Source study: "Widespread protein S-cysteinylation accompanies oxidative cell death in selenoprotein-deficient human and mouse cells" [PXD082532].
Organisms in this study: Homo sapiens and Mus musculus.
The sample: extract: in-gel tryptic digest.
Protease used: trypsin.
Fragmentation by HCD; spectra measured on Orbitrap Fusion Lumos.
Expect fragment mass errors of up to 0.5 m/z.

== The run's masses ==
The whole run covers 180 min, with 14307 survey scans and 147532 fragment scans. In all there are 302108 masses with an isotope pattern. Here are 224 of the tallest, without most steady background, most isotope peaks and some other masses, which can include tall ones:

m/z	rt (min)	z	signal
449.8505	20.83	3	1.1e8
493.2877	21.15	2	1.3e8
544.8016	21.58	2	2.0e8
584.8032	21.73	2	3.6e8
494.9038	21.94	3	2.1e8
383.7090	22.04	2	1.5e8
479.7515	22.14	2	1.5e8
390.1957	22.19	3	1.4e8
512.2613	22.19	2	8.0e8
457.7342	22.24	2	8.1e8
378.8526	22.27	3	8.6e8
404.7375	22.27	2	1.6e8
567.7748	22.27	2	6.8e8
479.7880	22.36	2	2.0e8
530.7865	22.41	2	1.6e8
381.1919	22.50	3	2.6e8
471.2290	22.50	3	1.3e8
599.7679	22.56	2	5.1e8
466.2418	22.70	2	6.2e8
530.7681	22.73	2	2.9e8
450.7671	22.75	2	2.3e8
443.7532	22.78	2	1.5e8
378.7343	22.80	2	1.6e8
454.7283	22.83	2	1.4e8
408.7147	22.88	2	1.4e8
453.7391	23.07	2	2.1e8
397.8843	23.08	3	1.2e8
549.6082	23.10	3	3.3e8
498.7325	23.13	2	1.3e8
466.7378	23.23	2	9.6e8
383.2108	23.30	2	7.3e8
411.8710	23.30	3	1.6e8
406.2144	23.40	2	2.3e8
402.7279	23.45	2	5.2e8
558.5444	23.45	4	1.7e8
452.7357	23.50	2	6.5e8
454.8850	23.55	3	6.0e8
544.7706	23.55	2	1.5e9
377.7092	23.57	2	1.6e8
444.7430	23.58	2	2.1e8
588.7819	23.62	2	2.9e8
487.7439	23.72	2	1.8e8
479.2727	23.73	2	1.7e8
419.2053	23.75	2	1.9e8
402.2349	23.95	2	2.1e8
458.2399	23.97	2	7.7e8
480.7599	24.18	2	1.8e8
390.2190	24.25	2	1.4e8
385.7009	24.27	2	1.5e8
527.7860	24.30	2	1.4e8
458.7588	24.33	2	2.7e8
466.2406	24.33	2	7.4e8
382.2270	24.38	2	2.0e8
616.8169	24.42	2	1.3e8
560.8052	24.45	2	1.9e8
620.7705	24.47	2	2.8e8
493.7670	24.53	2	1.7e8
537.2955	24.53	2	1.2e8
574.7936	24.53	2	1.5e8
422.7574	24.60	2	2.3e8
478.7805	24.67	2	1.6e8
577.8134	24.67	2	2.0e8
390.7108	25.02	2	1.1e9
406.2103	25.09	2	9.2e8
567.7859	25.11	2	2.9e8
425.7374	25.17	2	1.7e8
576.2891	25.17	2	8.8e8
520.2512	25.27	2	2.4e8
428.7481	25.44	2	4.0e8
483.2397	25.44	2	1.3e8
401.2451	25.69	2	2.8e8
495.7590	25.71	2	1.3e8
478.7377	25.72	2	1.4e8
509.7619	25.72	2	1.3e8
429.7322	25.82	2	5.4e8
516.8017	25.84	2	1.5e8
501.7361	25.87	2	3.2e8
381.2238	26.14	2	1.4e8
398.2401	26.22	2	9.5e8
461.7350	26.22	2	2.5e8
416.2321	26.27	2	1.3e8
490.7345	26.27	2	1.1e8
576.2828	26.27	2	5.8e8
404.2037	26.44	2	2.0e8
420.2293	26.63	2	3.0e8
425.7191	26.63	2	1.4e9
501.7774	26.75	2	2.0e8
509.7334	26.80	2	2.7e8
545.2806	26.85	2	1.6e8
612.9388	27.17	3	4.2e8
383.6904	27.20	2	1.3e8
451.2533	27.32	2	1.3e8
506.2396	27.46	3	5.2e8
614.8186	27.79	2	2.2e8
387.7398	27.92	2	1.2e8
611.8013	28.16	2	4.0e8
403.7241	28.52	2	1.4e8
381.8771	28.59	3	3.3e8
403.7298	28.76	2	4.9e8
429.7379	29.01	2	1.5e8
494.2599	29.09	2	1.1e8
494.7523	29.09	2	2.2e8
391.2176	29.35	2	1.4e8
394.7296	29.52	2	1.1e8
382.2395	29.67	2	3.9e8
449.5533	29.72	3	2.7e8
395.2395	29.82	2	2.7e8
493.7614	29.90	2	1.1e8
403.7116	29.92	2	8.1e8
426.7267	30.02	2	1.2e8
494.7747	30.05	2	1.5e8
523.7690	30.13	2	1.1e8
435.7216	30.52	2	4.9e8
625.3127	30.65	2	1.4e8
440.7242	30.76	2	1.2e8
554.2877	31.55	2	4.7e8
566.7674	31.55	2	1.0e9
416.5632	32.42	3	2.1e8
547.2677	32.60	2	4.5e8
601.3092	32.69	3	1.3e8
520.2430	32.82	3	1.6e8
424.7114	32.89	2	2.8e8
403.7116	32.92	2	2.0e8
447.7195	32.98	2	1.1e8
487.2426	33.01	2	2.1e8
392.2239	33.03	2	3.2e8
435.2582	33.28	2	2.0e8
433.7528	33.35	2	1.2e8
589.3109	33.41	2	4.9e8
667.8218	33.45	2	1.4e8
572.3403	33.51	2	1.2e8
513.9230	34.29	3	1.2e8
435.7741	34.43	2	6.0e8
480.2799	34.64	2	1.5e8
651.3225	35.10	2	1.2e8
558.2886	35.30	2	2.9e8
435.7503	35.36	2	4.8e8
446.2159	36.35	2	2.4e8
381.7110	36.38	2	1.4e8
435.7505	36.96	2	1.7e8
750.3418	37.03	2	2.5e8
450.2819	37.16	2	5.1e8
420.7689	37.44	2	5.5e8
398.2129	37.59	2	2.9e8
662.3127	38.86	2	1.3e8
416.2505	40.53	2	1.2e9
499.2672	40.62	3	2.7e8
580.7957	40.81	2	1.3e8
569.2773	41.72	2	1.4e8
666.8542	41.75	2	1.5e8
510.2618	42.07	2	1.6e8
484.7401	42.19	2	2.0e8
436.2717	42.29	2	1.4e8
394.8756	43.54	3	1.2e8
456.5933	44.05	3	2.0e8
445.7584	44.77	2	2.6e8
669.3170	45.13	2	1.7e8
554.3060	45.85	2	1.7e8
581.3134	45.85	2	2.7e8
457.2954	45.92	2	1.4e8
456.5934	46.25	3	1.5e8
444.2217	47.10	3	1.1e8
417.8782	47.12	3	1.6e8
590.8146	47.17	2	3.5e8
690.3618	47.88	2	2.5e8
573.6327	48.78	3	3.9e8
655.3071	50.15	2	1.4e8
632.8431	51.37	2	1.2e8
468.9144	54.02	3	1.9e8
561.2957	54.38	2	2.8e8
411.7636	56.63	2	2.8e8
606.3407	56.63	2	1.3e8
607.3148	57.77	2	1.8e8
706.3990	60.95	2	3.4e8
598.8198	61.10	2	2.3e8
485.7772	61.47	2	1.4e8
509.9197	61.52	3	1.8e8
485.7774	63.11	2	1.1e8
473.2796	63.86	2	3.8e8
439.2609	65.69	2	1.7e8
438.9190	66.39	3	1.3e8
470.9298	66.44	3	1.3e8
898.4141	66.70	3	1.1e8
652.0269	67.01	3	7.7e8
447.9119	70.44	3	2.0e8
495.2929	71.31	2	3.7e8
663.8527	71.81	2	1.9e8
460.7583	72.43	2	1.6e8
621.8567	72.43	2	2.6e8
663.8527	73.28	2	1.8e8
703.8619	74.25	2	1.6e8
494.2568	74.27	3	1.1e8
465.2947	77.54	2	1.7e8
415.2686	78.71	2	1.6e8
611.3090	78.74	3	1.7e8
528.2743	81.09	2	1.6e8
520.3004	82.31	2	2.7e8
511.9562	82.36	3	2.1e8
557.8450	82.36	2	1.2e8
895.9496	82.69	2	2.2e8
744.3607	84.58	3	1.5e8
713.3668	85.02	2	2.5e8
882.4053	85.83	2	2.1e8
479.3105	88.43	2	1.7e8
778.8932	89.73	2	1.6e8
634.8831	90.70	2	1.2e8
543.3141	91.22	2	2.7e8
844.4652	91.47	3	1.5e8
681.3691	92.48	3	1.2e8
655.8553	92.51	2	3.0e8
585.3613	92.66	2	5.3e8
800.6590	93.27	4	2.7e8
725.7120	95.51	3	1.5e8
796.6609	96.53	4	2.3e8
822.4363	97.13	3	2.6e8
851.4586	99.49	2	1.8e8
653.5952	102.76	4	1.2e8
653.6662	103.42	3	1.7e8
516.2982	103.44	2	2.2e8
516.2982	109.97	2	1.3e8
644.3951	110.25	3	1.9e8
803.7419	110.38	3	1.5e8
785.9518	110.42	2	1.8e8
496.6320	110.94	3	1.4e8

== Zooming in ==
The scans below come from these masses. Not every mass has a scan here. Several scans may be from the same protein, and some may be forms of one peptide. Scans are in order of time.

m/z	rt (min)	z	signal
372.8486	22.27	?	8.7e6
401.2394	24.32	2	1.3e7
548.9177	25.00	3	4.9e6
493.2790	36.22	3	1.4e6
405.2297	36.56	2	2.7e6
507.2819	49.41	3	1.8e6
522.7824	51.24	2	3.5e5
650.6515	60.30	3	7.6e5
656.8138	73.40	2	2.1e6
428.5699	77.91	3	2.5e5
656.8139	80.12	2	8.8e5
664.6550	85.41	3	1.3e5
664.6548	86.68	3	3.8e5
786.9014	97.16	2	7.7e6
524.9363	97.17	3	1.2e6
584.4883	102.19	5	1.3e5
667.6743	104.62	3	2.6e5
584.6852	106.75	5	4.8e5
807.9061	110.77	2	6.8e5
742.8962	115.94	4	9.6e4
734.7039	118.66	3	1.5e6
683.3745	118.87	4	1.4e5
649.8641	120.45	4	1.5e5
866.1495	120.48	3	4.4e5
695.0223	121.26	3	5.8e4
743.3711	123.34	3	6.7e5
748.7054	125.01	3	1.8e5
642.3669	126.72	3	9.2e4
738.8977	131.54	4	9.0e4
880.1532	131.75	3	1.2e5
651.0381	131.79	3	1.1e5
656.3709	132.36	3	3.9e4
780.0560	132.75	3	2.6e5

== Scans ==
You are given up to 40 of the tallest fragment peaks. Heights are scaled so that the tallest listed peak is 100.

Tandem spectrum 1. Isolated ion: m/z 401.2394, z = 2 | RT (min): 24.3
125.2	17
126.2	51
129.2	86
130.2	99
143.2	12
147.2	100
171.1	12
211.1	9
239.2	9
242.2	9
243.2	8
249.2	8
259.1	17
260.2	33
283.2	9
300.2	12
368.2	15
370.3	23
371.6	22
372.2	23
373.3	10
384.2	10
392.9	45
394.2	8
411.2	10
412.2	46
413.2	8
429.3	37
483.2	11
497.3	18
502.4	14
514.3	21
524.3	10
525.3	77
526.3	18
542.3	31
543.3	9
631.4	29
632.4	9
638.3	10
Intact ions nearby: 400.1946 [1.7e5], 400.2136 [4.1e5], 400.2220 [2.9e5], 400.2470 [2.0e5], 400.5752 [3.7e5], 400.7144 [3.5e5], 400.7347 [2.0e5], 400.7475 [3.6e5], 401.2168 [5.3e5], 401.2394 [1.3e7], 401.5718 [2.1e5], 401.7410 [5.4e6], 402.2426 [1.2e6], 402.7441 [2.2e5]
First choice: EGLELLK [likely]
Peak assignments: 129.2 y1-H2O, 130.2 y1-NH3, 147.2 y1, 242.2 y2-H2O, 260.2 y2, 300.2 b3, 373.3 y3, 411.2 b4-H2O, 429.3 b4, 502.4 y4, 514.3 a5, 524.3 b5-H2O, 542.3 b5, 543.3 b5 13C

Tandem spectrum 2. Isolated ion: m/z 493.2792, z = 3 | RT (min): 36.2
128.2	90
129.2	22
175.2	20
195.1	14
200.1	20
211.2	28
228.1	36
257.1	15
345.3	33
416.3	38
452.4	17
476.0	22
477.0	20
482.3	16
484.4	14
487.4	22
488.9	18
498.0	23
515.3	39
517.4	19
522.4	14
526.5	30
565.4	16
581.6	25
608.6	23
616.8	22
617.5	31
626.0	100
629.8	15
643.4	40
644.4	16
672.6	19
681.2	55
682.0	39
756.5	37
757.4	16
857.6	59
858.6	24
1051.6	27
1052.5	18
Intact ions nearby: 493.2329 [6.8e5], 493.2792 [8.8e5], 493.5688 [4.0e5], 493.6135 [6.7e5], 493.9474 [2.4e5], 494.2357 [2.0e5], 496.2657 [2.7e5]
First choice: VQAQGHTLQVAGLR [near certain]
Peak assignments: 175.2 y1, 200.1 a2, 211.2 b2-NH3, 228.1 b2, 345.3 y3, 416.3 y4, 482.3 b9++, 484.4 b5, 487.4 precursor-H2O+++, 488.9 y9-H2O++, 498.0 y9++, 515.3 y5, 517.4 y10-H2O++, 526.5 y10++, 581.6 y11-H2O++, 626.0 y12++, 643.4 y6, 644.4 y6 13C, 756.5 y7, 757.4 y7 13C, 857.6 y8, 858.6 y8 13C, 1051.6 y10, 1052.5 y10 13C

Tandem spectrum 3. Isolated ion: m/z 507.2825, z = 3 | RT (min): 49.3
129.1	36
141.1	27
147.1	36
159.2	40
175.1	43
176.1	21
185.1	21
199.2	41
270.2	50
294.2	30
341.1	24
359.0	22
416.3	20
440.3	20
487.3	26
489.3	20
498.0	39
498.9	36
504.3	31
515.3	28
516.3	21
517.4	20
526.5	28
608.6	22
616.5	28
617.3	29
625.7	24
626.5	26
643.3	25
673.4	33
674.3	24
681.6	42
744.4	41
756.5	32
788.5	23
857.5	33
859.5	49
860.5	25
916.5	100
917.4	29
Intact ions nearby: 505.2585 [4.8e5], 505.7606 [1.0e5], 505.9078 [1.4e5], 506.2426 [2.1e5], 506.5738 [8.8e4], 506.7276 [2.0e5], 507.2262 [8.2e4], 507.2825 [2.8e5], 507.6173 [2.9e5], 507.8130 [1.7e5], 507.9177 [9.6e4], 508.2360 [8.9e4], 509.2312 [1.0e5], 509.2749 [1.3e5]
Relative to scan 2, the neutral mass is about 42.01 Da heavier. Shared peaks include scan 2's y4, y5, y6, y7, y8, y9++, y10++ and y12++. Moved by the same mass: scan 2's b2 to 270.2.
First choice: (ac)-VQAQGHTLQVAGLR [very likely]
Peak assignments: 175.1 y1, 270.2 b2, 341.1 b3, 416.3 y4, 489.3 y9-NH3++ or y9-H2O++, 498.0 y9++, 515.3 y5, 526.5 y10++, 625.7 y12++, 643.3 y6, 673.4 b13++, 756.5 y7, 857.5 y8, 859.5 b8-H2O, 860.5 b8-H2O 13C

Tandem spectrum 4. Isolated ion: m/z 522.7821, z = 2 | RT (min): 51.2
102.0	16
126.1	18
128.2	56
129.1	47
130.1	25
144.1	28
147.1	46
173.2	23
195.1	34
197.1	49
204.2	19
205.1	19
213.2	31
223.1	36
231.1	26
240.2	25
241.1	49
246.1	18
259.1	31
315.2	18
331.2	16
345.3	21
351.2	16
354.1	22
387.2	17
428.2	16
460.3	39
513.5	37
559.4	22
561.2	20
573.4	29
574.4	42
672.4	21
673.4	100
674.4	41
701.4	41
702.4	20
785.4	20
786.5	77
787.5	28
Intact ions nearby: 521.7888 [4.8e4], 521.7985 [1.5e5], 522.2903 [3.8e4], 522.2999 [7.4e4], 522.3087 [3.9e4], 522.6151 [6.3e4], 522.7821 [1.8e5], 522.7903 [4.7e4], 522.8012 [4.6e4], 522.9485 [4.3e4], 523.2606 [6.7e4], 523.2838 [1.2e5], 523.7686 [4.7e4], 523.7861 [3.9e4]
First choice: GAEVDLVDVK [near certain]
Peak assignments: 147.1 y1, 240.2 b3-H2O, 246.1 y2, 460.3 y4, 513.5 precursor-H2O++, 573.4 y5

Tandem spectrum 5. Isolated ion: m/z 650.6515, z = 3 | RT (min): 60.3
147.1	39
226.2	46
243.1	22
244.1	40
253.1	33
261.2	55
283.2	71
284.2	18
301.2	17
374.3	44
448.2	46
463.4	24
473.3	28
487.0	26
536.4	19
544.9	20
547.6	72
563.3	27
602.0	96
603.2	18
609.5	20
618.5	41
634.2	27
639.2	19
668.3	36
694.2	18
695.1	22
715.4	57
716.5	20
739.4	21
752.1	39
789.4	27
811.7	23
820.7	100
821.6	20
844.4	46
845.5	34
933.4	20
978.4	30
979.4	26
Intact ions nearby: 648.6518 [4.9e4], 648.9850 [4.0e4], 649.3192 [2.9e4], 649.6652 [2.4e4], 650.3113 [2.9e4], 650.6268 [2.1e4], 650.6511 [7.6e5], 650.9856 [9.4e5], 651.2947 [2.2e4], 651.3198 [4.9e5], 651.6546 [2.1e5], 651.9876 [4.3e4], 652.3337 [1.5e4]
First choice: FYHDWNDKEIEVLNK [near certain]
Peak assignments: 147.1 y1, 243.1 y2-H2O, 244.1 y2-NH3, 261.2 y2, 283.2 a2, 374.3 y3, 448.2 b3, 463.4 y11+++, 473.3 y4, 487.0 y8++, 547.6 y13+++, 563.3 b4, 618.5 b9++, 694.2 y11++, 715.4 y6, 716.5 y6 13C, 739.4 b11++, 752.1 y12++, 820.7 y13++, 844.4 y7, 978.4 b7

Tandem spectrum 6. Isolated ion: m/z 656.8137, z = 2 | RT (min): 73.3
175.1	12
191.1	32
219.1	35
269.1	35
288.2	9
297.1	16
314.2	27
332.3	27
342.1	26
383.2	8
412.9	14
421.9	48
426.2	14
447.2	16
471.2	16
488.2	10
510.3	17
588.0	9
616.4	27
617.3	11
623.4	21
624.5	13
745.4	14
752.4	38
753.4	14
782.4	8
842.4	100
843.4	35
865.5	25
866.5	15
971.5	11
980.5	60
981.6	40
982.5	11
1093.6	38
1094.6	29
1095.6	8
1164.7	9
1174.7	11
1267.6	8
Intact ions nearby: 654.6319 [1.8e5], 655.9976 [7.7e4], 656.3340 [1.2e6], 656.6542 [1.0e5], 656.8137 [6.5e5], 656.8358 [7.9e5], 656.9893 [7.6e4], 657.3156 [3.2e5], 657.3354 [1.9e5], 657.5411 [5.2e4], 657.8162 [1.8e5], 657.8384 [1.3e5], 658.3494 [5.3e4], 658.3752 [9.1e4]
First choice: C(nem)LEPEGAAELR [near certain]
Peak assignments: 175.1 y1, 288.2 y2, 314.2 a2, 342.1 b2, 412.9 y8-H2O++, 421.9 y8++, 471.2 b3, 488.2 y4, 616.4 y6, 617.3 y6 13C, 745.4 y7, 842.4 y8, 843.4 y8 13C, 971.5 y9

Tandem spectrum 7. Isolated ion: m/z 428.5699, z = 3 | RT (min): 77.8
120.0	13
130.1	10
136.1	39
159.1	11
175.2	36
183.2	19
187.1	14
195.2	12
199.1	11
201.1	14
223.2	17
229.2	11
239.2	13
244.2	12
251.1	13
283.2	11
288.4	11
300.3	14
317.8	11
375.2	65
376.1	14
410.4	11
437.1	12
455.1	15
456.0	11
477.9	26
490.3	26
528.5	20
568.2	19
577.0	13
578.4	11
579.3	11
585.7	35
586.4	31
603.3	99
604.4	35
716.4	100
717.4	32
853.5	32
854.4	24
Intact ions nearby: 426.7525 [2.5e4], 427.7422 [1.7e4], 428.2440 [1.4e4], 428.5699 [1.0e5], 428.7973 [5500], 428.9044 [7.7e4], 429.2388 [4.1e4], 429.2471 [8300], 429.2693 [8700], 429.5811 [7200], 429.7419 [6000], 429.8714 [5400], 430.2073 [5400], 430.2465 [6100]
First choice: IDTTHLLDSLR [near certain]
Peak assignments: 175.2 y1, 201.1 a2, 229.2 b2, 375.2 y3, 376.1 y3 13C, 455.1 b8++, 477.9 y8++, 490.3 y4, 528.5 y9++, 568.2 b5, 585.7 y10++, 603.3 y5, 604.4 y5 13C, 716.4 y6, 717.4 y6 13C, 853.5 y7

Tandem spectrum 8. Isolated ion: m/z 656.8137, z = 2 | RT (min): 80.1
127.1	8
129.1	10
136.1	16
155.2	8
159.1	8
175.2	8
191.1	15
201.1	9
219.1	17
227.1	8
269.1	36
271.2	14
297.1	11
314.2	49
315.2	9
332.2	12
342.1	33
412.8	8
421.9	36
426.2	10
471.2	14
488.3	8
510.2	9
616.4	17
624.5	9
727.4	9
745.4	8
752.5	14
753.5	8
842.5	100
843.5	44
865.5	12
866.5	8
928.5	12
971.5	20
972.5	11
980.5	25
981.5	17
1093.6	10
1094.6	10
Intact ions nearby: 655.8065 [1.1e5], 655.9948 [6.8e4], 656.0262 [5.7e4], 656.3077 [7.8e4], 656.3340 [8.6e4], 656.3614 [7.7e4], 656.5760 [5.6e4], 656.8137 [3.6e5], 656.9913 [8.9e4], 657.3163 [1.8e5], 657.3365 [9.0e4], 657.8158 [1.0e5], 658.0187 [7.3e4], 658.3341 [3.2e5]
The same precursor as scan 6, but 7 min later. Recurring here: that scan's b3, y1, y4, y6, y7, y8, y8++ and y9.
First choice: C(nem)LEPEGAAELR [near certain]
Peak assignments: 175.2 y1, 201.1 a1, 271.2 y2-NH3 or y5-H2O++, 314.2 a2, 342.1 b2, 412.8 y8-H2O++, 421.9 y8++, 471.2 b3, 488.3 y4, 616.4 y6, 727.4 y7-H2O, 745.4 y7, 842.5 y8, 843.5 y8 13C, 971.5 y9, 972.5 y9 13C

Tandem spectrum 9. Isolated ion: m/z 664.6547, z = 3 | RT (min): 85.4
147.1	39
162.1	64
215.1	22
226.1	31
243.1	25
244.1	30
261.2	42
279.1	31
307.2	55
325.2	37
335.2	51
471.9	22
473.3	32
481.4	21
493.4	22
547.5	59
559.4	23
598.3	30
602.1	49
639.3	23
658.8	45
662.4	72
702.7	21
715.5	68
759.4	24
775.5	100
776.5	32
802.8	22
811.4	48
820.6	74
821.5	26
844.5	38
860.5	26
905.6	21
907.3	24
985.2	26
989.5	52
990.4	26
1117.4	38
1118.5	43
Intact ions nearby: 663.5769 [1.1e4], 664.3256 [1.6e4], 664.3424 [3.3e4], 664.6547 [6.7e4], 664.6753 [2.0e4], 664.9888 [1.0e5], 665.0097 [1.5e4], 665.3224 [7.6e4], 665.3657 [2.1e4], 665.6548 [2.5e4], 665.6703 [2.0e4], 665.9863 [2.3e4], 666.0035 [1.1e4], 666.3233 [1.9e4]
Relative to scan 5, the neutral mass is about 42.01 Da heavier. The peaks in common include scan 5's y1, y2, y4, y6, y7, y13++ and y13+++. Moved by the same mass, divided by the ion's charge: scan 5's b9++ to 639.3.
First choice: (ac)-FYHDWNDKEIEVLNK [likely]
Peak assignments: 147.1 y1, 162.1 a1, 243.1 y2-H2O, 244.1 y2-NH3, 261.2 y2, 325.2 a2, 335.2 b2-H2O, 473.3 y4, 547.5 y13+++, 639.3 b9++, 658.8 precursor-H2O+++, 715.5 y6, 820.6 y13++, 844.5 y7

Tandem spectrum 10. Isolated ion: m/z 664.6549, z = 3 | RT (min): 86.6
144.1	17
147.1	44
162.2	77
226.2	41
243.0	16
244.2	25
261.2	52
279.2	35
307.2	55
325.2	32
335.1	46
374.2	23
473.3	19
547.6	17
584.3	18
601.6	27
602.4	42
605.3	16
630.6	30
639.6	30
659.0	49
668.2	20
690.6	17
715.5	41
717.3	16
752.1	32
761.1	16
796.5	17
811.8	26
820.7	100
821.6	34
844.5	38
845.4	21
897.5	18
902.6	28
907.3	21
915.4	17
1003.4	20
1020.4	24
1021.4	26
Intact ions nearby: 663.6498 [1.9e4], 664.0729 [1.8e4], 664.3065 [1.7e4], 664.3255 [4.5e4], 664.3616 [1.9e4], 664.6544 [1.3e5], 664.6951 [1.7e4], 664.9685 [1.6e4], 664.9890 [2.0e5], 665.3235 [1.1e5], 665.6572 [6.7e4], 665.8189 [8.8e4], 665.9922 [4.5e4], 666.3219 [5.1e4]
Relative to scan 5, this peptide measures about 42.01 Da heavier. The peaks in common include that scan's y2, y3, y4, y6, y7, y12++, y13++ and y13+++. Moved by the same mass, divided by the ion's charge: that scan's b4 to 605.3, b7 to 1020.4, b9++ to 639.6.
First choice: (ac)-FYHDWNDKEIEVLNK [likely]
Peak assignments: 147.1 y1, 162.2 a1, 244.2 y2-NH3, 261.2 y2, 325.2 a2, 335.1 b2-H2O, 374.2 y3, 473.3 y4, 547.6 y13+++, 584.3 y5-H2O, 601.6 y10++ or y14+++, 602.4 y5, 605.3 b4, 639.6 b9++, 659.0 precursor-H2O+++, 715.5 y6, 752.1 y12++, 820.7 y13++, 844.5 y7, 845.4 y7 13C, 1020.4 b7

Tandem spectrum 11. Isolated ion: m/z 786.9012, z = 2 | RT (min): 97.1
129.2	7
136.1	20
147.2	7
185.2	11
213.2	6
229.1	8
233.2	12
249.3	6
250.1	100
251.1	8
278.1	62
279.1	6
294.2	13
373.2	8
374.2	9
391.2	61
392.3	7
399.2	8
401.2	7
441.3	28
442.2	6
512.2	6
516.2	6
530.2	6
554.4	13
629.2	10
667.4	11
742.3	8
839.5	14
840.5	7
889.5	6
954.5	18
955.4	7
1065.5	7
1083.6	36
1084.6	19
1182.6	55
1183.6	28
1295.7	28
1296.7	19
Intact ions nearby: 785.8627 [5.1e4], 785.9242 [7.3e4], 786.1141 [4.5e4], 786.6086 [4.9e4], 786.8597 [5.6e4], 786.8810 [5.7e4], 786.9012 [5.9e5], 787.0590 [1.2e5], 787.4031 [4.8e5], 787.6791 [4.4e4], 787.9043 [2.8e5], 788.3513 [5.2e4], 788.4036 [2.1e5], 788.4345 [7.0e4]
First choice: NYIVEDGDIIFFK [near certain]
Peak assignments: 129.2 y1-H2O, 136.1 imm Y, 147.2 y1, 250.1 a2, 278.1 b2, 294.2 y2, 373.2 b3-H2O, 374.2 b3-NH3, 391.2 b3, 392.3 b3 13C, 441.3 y3, 442.2 y3 13C, 554.4 y4, 667.4 y5, 839.5 y7, 840.5 y7 13C, 889.5 b8-NH3, 954.5 y8, 955.4 y8 13C, 1065.5 y9-H2O, 1083.6 y9, 1084.6 y9 13C, 1182.6 y10, 1183.6 y10 13C, 1295.7 y11, 1296.7 y11 13C

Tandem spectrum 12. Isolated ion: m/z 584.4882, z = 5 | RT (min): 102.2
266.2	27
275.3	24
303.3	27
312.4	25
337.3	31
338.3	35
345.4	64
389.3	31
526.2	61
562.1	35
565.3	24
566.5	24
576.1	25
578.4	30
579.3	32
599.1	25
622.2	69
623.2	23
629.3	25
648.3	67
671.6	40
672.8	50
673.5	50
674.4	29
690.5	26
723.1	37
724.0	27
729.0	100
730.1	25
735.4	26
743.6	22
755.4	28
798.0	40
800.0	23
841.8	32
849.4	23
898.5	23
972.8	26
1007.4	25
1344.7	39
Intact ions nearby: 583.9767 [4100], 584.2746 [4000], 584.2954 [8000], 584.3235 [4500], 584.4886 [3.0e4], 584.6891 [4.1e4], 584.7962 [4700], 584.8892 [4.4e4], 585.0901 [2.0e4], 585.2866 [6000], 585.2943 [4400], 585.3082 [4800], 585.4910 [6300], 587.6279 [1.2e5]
First choice: GAHNGQGLGNAFLSHISAC(nem)DGIFHLTR [near certain]
Peak assignments: 266.2 b3, 337.3 y5++, 389.3 y3, 526.2 y4, 565.3 b6, 578.4 b18+++, 599.1 y15+++, 622.2 b7, 623.2 b7 13C, 629.3 y10++, 648.3 y16+++, 672.8 y11++, 673.5 y5, 729.0 y19+++, 735.4 b8, 798.0 y13++, 841.8 y14++, 1007.4 y17++, 1344.7 y11

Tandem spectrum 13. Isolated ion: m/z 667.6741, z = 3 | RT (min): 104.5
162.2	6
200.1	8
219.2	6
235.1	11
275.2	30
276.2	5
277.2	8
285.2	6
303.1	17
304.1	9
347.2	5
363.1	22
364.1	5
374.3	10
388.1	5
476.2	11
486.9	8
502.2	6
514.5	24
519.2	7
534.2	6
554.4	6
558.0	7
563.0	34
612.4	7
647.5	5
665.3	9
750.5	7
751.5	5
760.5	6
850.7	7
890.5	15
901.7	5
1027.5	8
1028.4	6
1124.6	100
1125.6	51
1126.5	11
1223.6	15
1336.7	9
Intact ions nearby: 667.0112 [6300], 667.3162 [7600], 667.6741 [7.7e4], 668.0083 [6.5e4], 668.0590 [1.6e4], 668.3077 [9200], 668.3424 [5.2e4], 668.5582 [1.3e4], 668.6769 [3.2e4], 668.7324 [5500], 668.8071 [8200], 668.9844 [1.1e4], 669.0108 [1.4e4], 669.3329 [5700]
First choice: (ac)-IFAQYLVPHNLETEER [very likely]
Peak assignments: 275.2 a2, 285.2 b2-H2O, 303.1 b2, 374.3 b3, 502.2 b4, 514.5 y8++, 534.2 y4, 563.0 y9++, 612.4 y10++, 665.3 b5, 760.5 b6-H2O, 890.5 y7, 1027.5 y8, 1028.4 y8 13C, 1124.6 y9, 1125.6 y9 13C, 1223.6 y10, 1336.7 y11

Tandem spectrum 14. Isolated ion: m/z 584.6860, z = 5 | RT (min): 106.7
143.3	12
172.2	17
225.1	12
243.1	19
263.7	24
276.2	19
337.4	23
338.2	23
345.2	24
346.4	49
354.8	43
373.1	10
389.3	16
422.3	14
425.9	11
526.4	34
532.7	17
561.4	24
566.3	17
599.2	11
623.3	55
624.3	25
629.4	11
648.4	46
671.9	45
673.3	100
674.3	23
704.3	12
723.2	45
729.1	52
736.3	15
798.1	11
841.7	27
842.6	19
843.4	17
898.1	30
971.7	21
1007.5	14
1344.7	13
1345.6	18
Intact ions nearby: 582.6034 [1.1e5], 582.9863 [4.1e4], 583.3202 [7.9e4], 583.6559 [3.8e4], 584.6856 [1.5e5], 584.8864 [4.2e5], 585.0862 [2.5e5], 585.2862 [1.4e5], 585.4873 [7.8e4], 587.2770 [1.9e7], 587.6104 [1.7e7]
Against scan 12, the neutral mass is about 0.99 Da heavier. The peaks in common include that scan's y5++, y10++, y11, y13++, y14++, y15+++, y16+++ and y19+++.
First choice: GAHN(deam)GQGLGNAFLSHISAC(nem)DGIFHLTR [very likely]
Peak assignments: 263.7 y4++, 276.2 y2, 337.4 y5++, 389.3 y3, 422.3 y7++, 526.4 y4, 561.4 y14+++, 566.3 b6, 599.2 y15+++, 623.3 b7, 624.3 b7 13C, 629.4 y10++, 648.4 y16+++, 671.9 y17+++, 673.3 y5, 674.3 y5 13C, 729.1 y19+++, 736.3 b8, 798.1 y13++, 841.7 y14++, 843.4 y7, 898.1 y15++, 971.7 y16++, 1344.7 y11

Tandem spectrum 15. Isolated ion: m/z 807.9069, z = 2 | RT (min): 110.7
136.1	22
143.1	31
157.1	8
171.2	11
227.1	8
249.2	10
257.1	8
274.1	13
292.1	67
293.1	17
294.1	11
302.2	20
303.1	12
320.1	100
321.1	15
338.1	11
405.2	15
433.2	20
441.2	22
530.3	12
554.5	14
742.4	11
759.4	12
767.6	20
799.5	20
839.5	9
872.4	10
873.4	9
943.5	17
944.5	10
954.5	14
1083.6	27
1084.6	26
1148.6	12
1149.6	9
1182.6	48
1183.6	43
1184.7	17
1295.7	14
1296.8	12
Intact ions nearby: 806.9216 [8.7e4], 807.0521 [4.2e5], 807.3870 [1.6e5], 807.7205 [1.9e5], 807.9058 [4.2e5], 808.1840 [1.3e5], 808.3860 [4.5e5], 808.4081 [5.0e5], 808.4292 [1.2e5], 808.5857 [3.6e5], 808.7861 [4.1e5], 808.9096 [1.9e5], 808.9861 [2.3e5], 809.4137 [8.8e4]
Against scan 11, this peptide measures about 42.01 Da heavier. Recurring here: that scan's y2, y3, y4, y7, y8, y9, y10 and y11. Moved by the same mass: scan 11's b2 to 320.1, b3 to 433.2.
First choice: (ac)-NYIVEDGDIIFFK [likely]
Peak assignments: 136.1 imm Y, 157.1 b1, 292.1 a2, 294.1 y2, 302.2 b2-H2O, 320.1 b2, 405.2 a3, 433.2 b3, 441.2 y3, 554.5 y4, 759.4 b6-NH3, 839.5 y7, 954.5 y8, 1083.6 y9, 1182.6 y10, 1183.6 y10 13C, 1295.7 y11, 1296.8 y11 13C

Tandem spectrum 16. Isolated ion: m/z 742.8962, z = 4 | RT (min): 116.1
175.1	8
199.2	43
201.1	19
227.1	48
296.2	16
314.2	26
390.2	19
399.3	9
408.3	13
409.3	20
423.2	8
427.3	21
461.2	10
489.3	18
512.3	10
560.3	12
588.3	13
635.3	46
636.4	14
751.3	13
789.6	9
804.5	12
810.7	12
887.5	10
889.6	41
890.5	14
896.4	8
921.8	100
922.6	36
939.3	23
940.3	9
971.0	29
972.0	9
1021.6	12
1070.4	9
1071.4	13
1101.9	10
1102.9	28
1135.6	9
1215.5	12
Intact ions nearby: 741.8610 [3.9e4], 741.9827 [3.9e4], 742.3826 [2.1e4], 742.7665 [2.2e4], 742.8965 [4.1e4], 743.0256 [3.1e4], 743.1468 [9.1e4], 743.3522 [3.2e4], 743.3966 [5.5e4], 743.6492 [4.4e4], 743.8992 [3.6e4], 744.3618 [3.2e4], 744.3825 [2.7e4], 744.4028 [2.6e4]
First choice: LLSLLPEYVVPYM(ox)IHLLAHDPDFTR [near certain]
Peak assignments: 175.1 y1, 199.2 a2, 227.1 b2, 296.2 b3-H2O, 314.2 b3, 399.3 a4, 409.3 b4-H2O, 423.2 y3, 427.3 b4, 512.3 a5, 635.3 y5, 636.4 y5 13C, 810.7 y20+++, 887.5 y7, 921.8 y15++, 971.0 y16++, 1071.4 y9, 1101.9 y18++

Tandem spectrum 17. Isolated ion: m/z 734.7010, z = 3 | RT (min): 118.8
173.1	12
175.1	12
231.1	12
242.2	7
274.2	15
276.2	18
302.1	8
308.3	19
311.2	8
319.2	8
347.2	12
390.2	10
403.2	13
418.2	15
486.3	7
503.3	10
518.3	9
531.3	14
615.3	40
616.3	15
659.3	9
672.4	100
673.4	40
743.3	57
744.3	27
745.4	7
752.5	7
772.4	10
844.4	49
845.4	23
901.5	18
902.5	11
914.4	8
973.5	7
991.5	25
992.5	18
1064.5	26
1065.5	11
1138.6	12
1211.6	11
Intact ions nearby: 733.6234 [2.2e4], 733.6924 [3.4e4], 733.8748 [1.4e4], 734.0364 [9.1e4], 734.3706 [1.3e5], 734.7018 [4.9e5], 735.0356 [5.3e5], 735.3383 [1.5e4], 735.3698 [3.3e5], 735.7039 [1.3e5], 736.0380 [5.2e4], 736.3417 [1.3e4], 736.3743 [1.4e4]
First choice: AGFAALQLEYFFTAGPDEVR [near certain]
Peak assignments: 175.1 y1, 274.2 y2, 276.2 b3, 308.3 y5++, 319.2 a4, 347.2 b4, 403.2 y3, 418.2 b5, 518.3 y4, 531.3 b6, 615.3 y5, 616.3 y5 13C, 659.3 b7, 672.4 y6, 673.4 y6 13C, 743.3 y7, 744.3 y7 13C, 772.4 b8 or y13++, 844.4 y8, 845.4 y8 13C, 901.5 b9, 902.5 b9 13C, 973.5 y9-H2O, 991.5 y9, 992.5 y9 13C, 1064.5 b10, 1065.5 b10 13C, 1138.6 y10, 1211.6 b11

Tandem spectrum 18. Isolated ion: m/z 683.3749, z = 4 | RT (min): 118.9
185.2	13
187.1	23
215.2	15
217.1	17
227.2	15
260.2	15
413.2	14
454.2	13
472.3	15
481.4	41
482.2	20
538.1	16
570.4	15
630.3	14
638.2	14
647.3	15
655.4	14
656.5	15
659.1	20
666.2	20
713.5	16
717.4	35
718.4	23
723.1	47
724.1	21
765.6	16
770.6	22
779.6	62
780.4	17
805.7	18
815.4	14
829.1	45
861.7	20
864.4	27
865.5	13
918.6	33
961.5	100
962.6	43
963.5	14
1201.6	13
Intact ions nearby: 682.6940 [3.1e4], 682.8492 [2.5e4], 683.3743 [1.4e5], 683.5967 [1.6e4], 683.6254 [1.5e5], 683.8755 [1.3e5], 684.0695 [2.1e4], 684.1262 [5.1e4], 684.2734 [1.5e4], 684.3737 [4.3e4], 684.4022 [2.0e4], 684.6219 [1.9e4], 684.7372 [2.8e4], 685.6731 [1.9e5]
First choice: (ac)-IKEWVDKYDPGALVIPFSGALELK [long shot]
Peak assignments: 260.2 y2, 413.2 b3, 481.4 y9++, 538.1 y10++, 630.3 y6, 659.1 b10++, 717.4 y7, 723.1 b12++, 770.6 b13-H2O++, 779.6 b13++, 829.1 b14++, 864.4 y8, 865.5 y8 13C, 961.5 y9, 962.6 y9 13C, 1201.6 b9-H2O

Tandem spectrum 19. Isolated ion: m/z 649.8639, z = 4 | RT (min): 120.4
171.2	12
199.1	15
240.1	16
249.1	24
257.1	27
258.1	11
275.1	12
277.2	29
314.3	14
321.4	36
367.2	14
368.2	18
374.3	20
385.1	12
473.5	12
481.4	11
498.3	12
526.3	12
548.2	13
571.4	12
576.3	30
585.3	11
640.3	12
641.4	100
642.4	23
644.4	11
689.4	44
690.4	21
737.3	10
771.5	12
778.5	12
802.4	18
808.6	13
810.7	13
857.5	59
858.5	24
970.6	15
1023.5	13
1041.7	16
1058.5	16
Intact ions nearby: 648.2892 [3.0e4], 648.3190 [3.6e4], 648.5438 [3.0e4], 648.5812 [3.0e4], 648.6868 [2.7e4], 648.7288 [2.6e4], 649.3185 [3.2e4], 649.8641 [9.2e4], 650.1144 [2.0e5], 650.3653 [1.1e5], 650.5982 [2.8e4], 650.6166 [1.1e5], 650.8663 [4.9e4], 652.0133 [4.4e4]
First choice: IYVAELIQQLQQQALSEPAVVQK [near certain]
Peak assignments: 249.1 a2, 257.1 y2-H2O, 275.1 y2, 277.2 b2, 321.4 y6++, 374.3 y3, 473.5 y4, 526.3 y5-H2O, 576.3 b5, 585.3 y11++, 641.4 y6, 642.4 y6 13C, 689.4 b6, 690.4 b6 13C, 778.5 b13++, 802.4 b7, 857.5 y8, 858.5 y8 13C, 970.6 y9, 1041.7 y10, 1058.5 b9

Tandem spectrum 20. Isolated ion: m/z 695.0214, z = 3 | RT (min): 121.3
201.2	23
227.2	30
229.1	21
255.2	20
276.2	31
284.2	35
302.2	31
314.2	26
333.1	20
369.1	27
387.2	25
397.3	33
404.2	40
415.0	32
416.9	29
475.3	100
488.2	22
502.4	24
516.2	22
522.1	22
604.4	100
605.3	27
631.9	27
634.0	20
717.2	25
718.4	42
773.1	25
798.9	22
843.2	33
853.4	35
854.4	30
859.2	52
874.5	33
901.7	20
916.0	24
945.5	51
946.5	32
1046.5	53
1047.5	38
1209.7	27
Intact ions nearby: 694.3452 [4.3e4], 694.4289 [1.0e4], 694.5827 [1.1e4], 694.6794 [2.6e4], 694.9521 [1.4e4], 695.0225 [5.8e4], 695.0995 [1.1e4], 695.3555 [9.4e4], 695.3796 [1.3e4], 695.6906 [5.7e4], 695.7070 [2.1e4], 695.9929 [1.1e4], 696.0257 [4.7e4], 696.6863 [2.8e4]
First choice: ISTILFGAAYTC(nem)LEAATGR [near certain]
Peak assignments: 201.2 b2, 302.2 b3, 333.1 y3, 387.2 y4-NH3 or a4, 397.3 b4-H2O, 404.2 y4, 475.3 y5, 604.4 y6, 631.9 y11-H2O++, 874.5 b9, 945.5 y8, 946.5 y8 13C, 1046.5 y9, 1047.5 y9 13C, 1209.7 y10

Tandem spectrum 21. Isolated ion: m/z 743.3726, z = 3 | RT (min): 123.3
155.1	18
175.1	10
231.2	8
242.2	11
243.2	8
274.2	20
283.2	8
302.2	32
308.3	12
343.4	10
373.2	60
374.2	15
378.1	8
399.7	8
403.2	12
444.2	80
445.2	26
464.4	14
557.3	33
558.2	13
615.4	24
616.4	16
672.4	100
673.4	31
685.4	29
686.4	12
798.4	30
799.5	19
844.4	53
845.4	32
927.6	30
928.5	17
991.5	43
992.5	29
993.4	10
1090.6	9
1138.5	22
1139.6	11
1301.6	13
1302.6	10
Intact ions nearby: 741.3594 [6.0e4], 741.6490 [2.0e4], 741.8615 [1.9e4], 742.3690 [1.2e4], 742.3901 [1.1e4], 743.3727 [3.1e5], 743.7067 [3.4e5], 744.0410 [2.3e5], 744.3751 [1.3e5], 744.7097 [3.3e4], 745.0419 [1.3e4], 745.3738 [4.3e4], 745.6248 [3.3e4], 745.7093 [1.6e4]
Compared with scan 17, this peptide measures about 26.01 Da heavier. Recurring here: scan 17's y2, y3, y5, y5++, y6, y8, y9 and y10. Shifted by that mass: scan 17's b3 to 302.2, b4 to 373.2, b5 to 444.2, b6 to 557.3, b7 to 685.4.
First choice: (+26)-AGFAALQLEYFFTAGPDEVR [very likely]
Peak assignments: 155.1 b2, 175.1 y1, 274.2 y2, 302.2 b3, 308.3 y5++, 343.4 b7++, 373.2 b4, 374.2 b4 13C, 399.7 b8++, 403.2 y3, 444.2 b5, 445.2 b5 13C, 464.4 b9++, 557.3 b6, 558.2 b6 13C, 615.4 y5, 672.4 y6, 673.4 y6 13C, 685.4 b7, 686.4 b7 13C, 798.4 b8, 799.5 b8 13C, 844.4 y8, 845.4 y8 13C, 927.6 b9, 991.5 y9, 992.5 y9 13C, 1090.6 b10, 1138.5 y10, 1139.6 y10 13C, 1301.6 y11, 1302.6 y11 13C

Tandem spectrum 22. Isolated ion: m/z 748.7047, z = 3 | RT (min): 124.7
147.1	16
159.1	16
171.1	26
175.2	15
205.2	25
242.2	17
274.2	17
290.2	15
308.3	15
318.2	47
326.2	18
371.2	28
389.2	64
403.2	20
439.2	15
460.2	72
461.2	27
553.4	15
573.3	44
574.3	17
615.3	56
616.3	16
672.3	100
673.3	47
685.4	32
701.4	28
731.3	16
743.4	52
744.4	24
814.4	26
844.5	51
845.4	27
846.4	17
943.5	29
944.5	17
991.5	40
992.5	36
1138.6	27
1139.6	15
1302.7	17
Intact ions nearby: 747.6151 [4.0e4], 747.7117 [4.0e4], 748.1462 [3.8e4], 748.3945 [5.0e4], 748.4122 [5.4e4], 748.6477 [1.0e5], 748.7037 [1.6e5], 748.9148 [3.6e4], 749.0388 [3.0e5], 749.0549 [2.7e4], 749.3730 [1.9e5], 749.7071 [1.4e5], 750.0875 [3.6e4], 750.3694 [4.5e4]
Relative to scan 17, the neutral mass is about 42.01 Da heavier. Shared peaks include scan 17's y3, y5, y5++, y6, y7, y8, y9 and y10. Moved by the same mass: that scan's b3 to 318.2, b4 to 389.2, b5 to 460.2, b6 to 573.3, b7 to 701.4.
First choice: (ac)-AGFAALQLEYFFTAGPDEVR [very likely]
Peak assignments: 171.1 b2, 175.2 y1, 274.2 y2, 290.2 a3, 308.3 y5++, 318.2 b3, 371.2 b4-H2O, 389.2 b4, 403.2 y3, 460.2 b5, 461.2 b5 13C, 573.3 b6, 574.3 b6 13C, 615.3 y5, 616.3 y5 13C, 672.3 y6, 673.3 y6 13C, 701.4 b7, 743.4 y7, 744.4 y7 13C, 814.4 b8, 844.5 y8, 845.4 y8 13C, 943.5 b9, 944.5 b9 13C, 991.5 y9, 1138.6 y10, 1139.6 y10 13C

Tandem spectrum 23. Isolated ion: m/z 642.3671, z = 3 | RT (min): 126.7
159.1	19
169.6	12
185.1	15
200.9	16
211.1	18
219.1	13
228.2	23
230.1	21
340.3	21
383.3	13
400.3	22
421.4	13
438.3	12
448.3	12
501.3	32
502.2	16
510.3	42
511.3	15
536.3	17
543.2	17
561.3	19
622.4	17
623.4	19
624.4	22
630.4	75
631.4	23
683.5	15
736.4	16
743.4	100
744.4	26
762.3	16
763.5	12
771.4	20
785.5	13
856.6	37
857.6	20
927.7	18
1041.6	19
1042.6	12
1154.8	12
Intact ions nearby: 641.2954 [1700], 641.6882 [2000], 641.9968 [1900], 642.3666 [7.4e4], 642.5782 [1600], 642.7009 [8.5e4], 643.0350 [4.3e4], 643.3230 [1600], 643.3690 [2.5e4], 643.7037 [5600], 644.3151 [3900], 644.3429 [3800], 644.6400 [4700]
First choice: TGAFALPILNALLETPQR [near certain]
Peak assignments: 159.1 b2, 200.9 y3++, 230.1 b3, 383.3 y3-NH3, 400.3 y3, 448.3 b5, 501.3 y4, 543.2 b6-H2O, 561.3 b6, 630.4 y5, 631.4 y5 13C, 743.4 y6, 744.4 y6 13C, 771.4 b8, 856.6 y7, 857.6 y7 13C, 927.7 y8, 1041.6 y9, 1042.6 y9 13C, 1154.8 y10

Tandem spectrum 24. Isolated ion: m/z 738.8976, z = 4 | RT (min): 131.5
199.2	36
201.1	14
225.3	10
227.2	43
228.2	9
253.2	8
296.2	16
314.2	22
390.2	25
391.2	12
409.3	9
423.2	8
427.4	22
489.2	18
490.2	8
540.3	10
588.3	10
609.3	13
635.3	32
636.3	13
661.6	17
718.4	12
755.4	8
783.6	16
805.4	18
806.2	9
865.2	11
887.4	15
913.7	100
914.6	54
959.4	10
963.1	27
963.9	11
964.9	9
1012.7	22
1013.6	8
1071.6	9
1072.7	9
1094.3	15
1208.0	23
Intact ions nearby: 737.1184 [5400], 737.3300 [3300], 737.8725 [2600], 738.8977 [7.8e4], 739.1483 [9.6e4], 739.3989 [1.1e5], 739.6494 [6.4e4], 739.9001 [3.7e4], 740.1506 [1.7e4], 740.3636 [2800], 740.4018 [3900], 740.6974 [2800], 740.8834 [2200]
Compared with scan 16, this peptide measures about 15.99 Da lighter. The peaks in common include that scan's b2, b3, b4, y3, y5, y7 and y9. Moved by the same mass, divided by the ion's charge: that scan's y15++ to 913.7, y16++ to 963.1, y18++ to 1094.3.
First choice: LLSLLPEYVVPYMIHLLAHDPDFTR [near certain]
Peak assignments: 199.2 a2, 227.2 b2, 296.2 b3-H2O, 314.2 b3, 409.3 b4-H2O, 423.2 y3, 427.4 b4, 540.3 b5, 635.3 y5, 636.3 y5 13C, 661.6 y11++, 718.4 y12++, 783.6 y13++, 865.2 y14++, 887.4 y7, 913.7 y15++, 963.1 y16++, 1012.7 y17++, 1071.6 y9, 1094.3 y18++, 1208.0 b21++

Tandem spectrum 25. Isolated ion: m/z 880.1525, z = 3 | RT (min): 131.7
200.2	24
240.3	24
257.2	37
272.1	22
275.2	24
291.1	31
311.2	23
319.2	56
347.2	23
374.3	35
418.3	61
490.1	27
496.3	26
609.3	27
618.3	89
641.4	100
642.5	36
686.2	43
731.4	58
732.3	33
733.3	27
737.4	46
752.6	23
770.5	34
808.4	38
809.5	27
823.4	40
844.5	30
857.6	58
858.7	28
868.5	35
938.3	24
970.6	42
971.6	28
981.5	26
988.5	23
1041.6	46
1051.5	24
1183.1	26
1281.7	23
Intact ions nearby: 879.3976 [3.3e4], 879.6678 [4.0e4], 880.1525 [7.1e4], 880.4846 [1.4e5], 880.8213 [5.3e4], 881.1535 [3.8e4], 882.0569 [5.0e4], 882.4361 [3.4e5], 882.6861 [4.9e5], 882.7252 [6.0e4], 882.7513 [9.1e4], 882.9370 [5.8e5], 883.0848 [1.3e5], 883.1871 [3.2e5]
Against scan 19, this peptide measures about 42.01 Da heavier. The peaks in common include that scan's y2, y3, y6, y8, y9 and y10. Shifted by that mass: that scan's b2 to 319.2, b5 to 618.3, b6 to 731.4, b7 to 844.5.
First choice: (ac)-IYVAELIQQLQQQALSEPAVVQK [very likely]
Peak assignments: 257.2 y2-H2O, 275.2 y2, 291.1 a2, 319.2 b2, 374.3 y3, 418.3 b3, 618.3 b5, 641.4 y6, 642.5 y6 13C, 731.4 b6, 732.3 b6 13C, 770.5 y7, 844.5 b7, 857.6 y8, 858.7 y8 13C, 970.6 y9, 971.6 y9 13C, 1041.6 y10, 1183.1 b21++

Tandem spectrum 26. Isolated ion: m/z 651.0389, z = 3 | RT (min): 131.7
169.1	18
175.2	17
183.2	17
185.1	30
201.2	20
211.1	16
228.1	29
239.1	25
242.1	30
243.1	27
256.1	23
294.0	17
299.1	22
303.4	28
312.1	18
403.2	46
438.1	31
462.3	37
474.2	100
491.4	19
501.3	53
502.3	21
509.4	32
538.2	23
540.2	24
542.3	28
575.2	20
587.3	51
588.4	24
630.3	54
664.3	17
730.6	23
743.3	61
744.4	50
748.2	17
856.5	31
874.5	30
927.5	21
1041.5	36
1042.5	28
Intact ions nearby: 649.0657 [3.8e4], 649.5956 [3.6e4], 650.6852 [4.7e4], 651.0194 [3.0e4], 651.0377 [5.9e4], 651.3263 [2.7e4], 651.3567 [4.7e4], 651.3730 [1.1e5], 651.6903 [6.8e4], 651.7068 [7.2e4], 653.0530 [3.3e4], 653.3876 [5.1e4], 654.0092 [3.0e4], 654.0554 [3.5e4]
Against scan 23, the neutral mass is about 26.02 Da heavier. Recurring here: scan 23's y4, y5, y6, y7, y8 and y9. Moved by the same mass: scan 23's b2 to 185.1, b3 to 256.1, b5 to 474.2, b6 to 587.3.
First choice: (+26)-TGAFALPILNALLETPQR [very likely]
Peak assignments: 175.2 y1, 185.1 b2, 228.1 a3, 256.1 b3, 403.2 b4, 474.2 b5, 501.3 y4, 502.3 y4 13C, 587.3 b6, 588.4 b6 13C, 630.3 y5, 730.6 y13-H2O++, 743.3 y6, 856.5 y7, 927.5 y8, 1041.5 y9, 1042.5 y9 13C

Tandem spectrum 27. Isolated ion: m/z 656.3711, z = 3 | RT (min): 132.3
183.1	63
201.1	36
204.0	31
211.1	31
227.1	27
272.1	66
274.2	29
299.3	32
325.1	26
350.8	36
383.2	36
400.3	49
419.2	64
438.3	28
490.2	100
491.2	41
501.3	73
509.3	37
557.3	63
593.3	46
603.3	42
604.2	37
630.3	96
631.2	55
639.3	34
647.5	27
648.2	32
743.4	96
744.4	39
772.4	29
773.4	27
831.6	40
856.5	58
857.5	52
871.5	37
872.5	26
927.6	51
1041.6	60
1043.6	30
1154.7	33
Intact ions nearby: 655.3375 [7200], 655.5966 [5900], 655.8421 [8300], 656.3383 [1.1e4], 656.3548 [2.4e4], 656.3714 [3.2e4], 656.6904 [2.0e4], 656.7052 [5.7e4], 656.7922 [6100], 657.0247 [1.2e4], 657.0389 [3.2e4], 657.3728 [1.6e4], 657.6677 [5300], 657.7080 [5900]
Against scan 23, this peptide measures about 42.01 Da heavier. Recurring here: scan 23's y3, y4, y5, y6, y7, y8, y9 and y10. Moved by the same mass: that scan's b2 to 201.1, b3 to 272.1, b5 to 490.2, b6 to 603.3.
First choice: (ac)-TGAFALPILNALLETPQR [very likely]
Peak assignments: 183.1 b2-H2O, 201.1 b2, 272.1 b3, 400.3 y3, 419.2 b4, 490.2 b5, 491.2 b5 13C, 501.3 y4, 603.3 b6, 630.3 y5, 743.4 y6, 744.4 y6 13C, 856.5 y7, 927.6 y8, 1041.6 y9, 1154.7 y10

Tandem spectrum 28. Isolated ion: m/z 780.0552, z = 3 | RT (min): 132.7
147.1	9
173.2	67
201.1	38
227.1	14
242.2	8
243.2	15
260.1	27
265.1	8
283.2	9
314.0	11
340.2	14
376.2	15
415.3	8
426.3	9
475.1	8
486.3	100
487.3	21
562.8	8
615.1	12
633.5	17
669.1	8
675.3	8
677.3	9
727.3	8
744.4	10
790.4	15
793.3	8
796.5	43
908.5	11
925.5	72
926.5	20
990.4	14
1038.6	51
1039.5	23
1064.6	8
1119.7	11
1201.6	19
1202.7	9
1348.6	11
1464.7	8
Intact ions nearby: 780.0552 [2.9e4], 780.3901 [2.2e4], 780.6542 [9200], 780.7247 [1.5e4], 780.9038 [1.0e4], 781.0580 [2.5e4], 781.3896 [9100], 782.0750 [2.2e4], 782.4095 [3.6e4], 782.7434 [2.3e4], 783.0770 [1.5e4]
First choice: SILADDFLDFYLEYFPELK [near certain]
Peak assignments: 147.1 y1, 173.2 a2, 201.1 b2, 242.2 y2-H2O, 243.2 y2-NH3, 260.1 y2, 314.0 b3, 486.3 y4, 487.3 y4 13C, 615.1 b6, 633.5 y5, 675.3 y10++, 744.4 b7-H2O, 796.5 y6, 908.5 y7-NH3, 925.5 y7, 926.5 y7 13C, 990.4 b9, 1038.6 y8, 1039.5 y8 13C, 1201.6 y9, 1202.7 y9 13C, 1348.6 y10

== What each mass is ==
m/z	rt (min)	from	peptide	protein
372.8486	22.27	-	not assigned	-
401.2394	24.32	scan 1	EGLELLK (uncertain)	-
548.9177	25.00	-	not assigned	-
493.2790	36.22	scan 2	VQAQGHTLQVAGLR	ALDH16A1
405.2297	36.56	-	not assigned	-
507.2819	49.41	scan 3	(ac)-VQAQGHTLQVAGLR	ALDH16A1
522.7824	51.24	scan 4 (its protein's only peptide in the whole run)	GAEVDLVDVK	ASB1 (rests on one peptide)
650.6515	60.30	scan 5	FYHDWNDKEIEVLNK	OLA1
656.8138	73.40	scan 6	C(nem)LEPEGAAELR	RNPEP
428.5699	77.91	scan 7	IDTTHLLDSLR	DPH1
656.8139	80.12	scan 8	C(nem)LEPEGAAELR	RNPEP
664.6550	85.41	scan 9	(ac)-FYHDWNDKEIEVLNK (uncertain)	OLA1, if the peptide is right
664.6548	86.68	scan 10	(ac)-FYHDWNDKEIEVLNK (uncertain)	OLA1, if the peptide is right
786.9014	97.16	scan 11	NYIVEDGDIIFFK	OLA1
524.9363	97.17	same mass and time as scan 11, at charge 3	NYIVEDGDIIFFK	OLA1
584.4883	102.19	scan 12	GAHNGQGLGNAFLSHISAC(nem)DGIFHLTR	OLA1
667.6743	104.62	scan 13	(ac)-IFAQYLVPHNLETEER	PDS5A
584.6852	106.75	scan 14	GAHN(deam)GQGLGNAFLSHISAC(nem)DGIFHLTR	OLA1
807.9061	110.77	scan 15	(ac)-NYIVEDGDIIFFK (uncertain)	OLA1, if the peptide is right
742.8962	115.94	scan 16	LLSLLPEYVVPYM(ox)IHLLAHDPDFTR	PDS5A
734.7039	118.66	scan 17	AGFAALQLEYFFTAGPDEVR	OLA1
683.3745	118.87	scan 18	(ac)-IKEWVDKYDPGALVIPFSGALELK (only a guess)	OLA1, if the peptide is right
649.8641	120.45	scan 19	IYVAELIQQLQQQALSEPAVVQK	MRPL28
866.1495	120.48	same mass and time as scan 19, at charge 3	IYVAELIQQLQQQALSEPAVVQK	MRPL28
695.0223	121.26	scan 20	ISTILFGAAYTC(nem)LEAATGR	RNPEP
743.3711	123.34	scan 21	(+26)-AGFAALQLEYFFTAGPDEVR	OLA1
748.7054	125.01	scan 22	(ac)-AGFAALQLEYFFTAGPDEVR	OLA1
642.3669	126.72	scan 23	TGAFALPILNALLETPQR	DDX47
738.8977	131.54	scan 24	LLSLLPEYVVPYMIHLLAHDPDFTR	PDS5A
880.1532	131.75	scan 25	(ac)-IYVAELIQQLQQQALSEPAVVQK	MRPL28
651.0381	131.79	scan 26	(+26)-TGAFALPILNALLETPQR	DDX47
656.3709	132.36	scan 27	(ac)-TGAFALPILNALLETPQR	DDX47
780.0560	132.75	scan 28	SILADDFLDFYLEYFPELK	RNPEP

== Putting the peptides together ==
- Scans 5, 11, 12, 14, 17, 21 and 22: 4 peptides of Obg-like ATPase 1 (OLA1, Q9NTK5, Homo sapiens). These scans cover residues 99-125, 202-216, 298-317 and 374-386 of its 396 residues. Scans 9, 10, 15 and 18 may belong here too.
- Scans 6, 8, 20 and 28: 3 peptides of Aminopeptidase B (RNPEP, Q9H4A4, Homo sapiens). These scans cover residues 69-79, 358-376 and 449-467 of its 650 residues.
- Scans 13, 16 and 24: 2 peptides of Sister chromatid cohesion protein PDS5 homolog A (PDS5A, Q29RF7, Homo sapiens). These scans cover residues 468-483 and 993-1017 of its 1337 residues.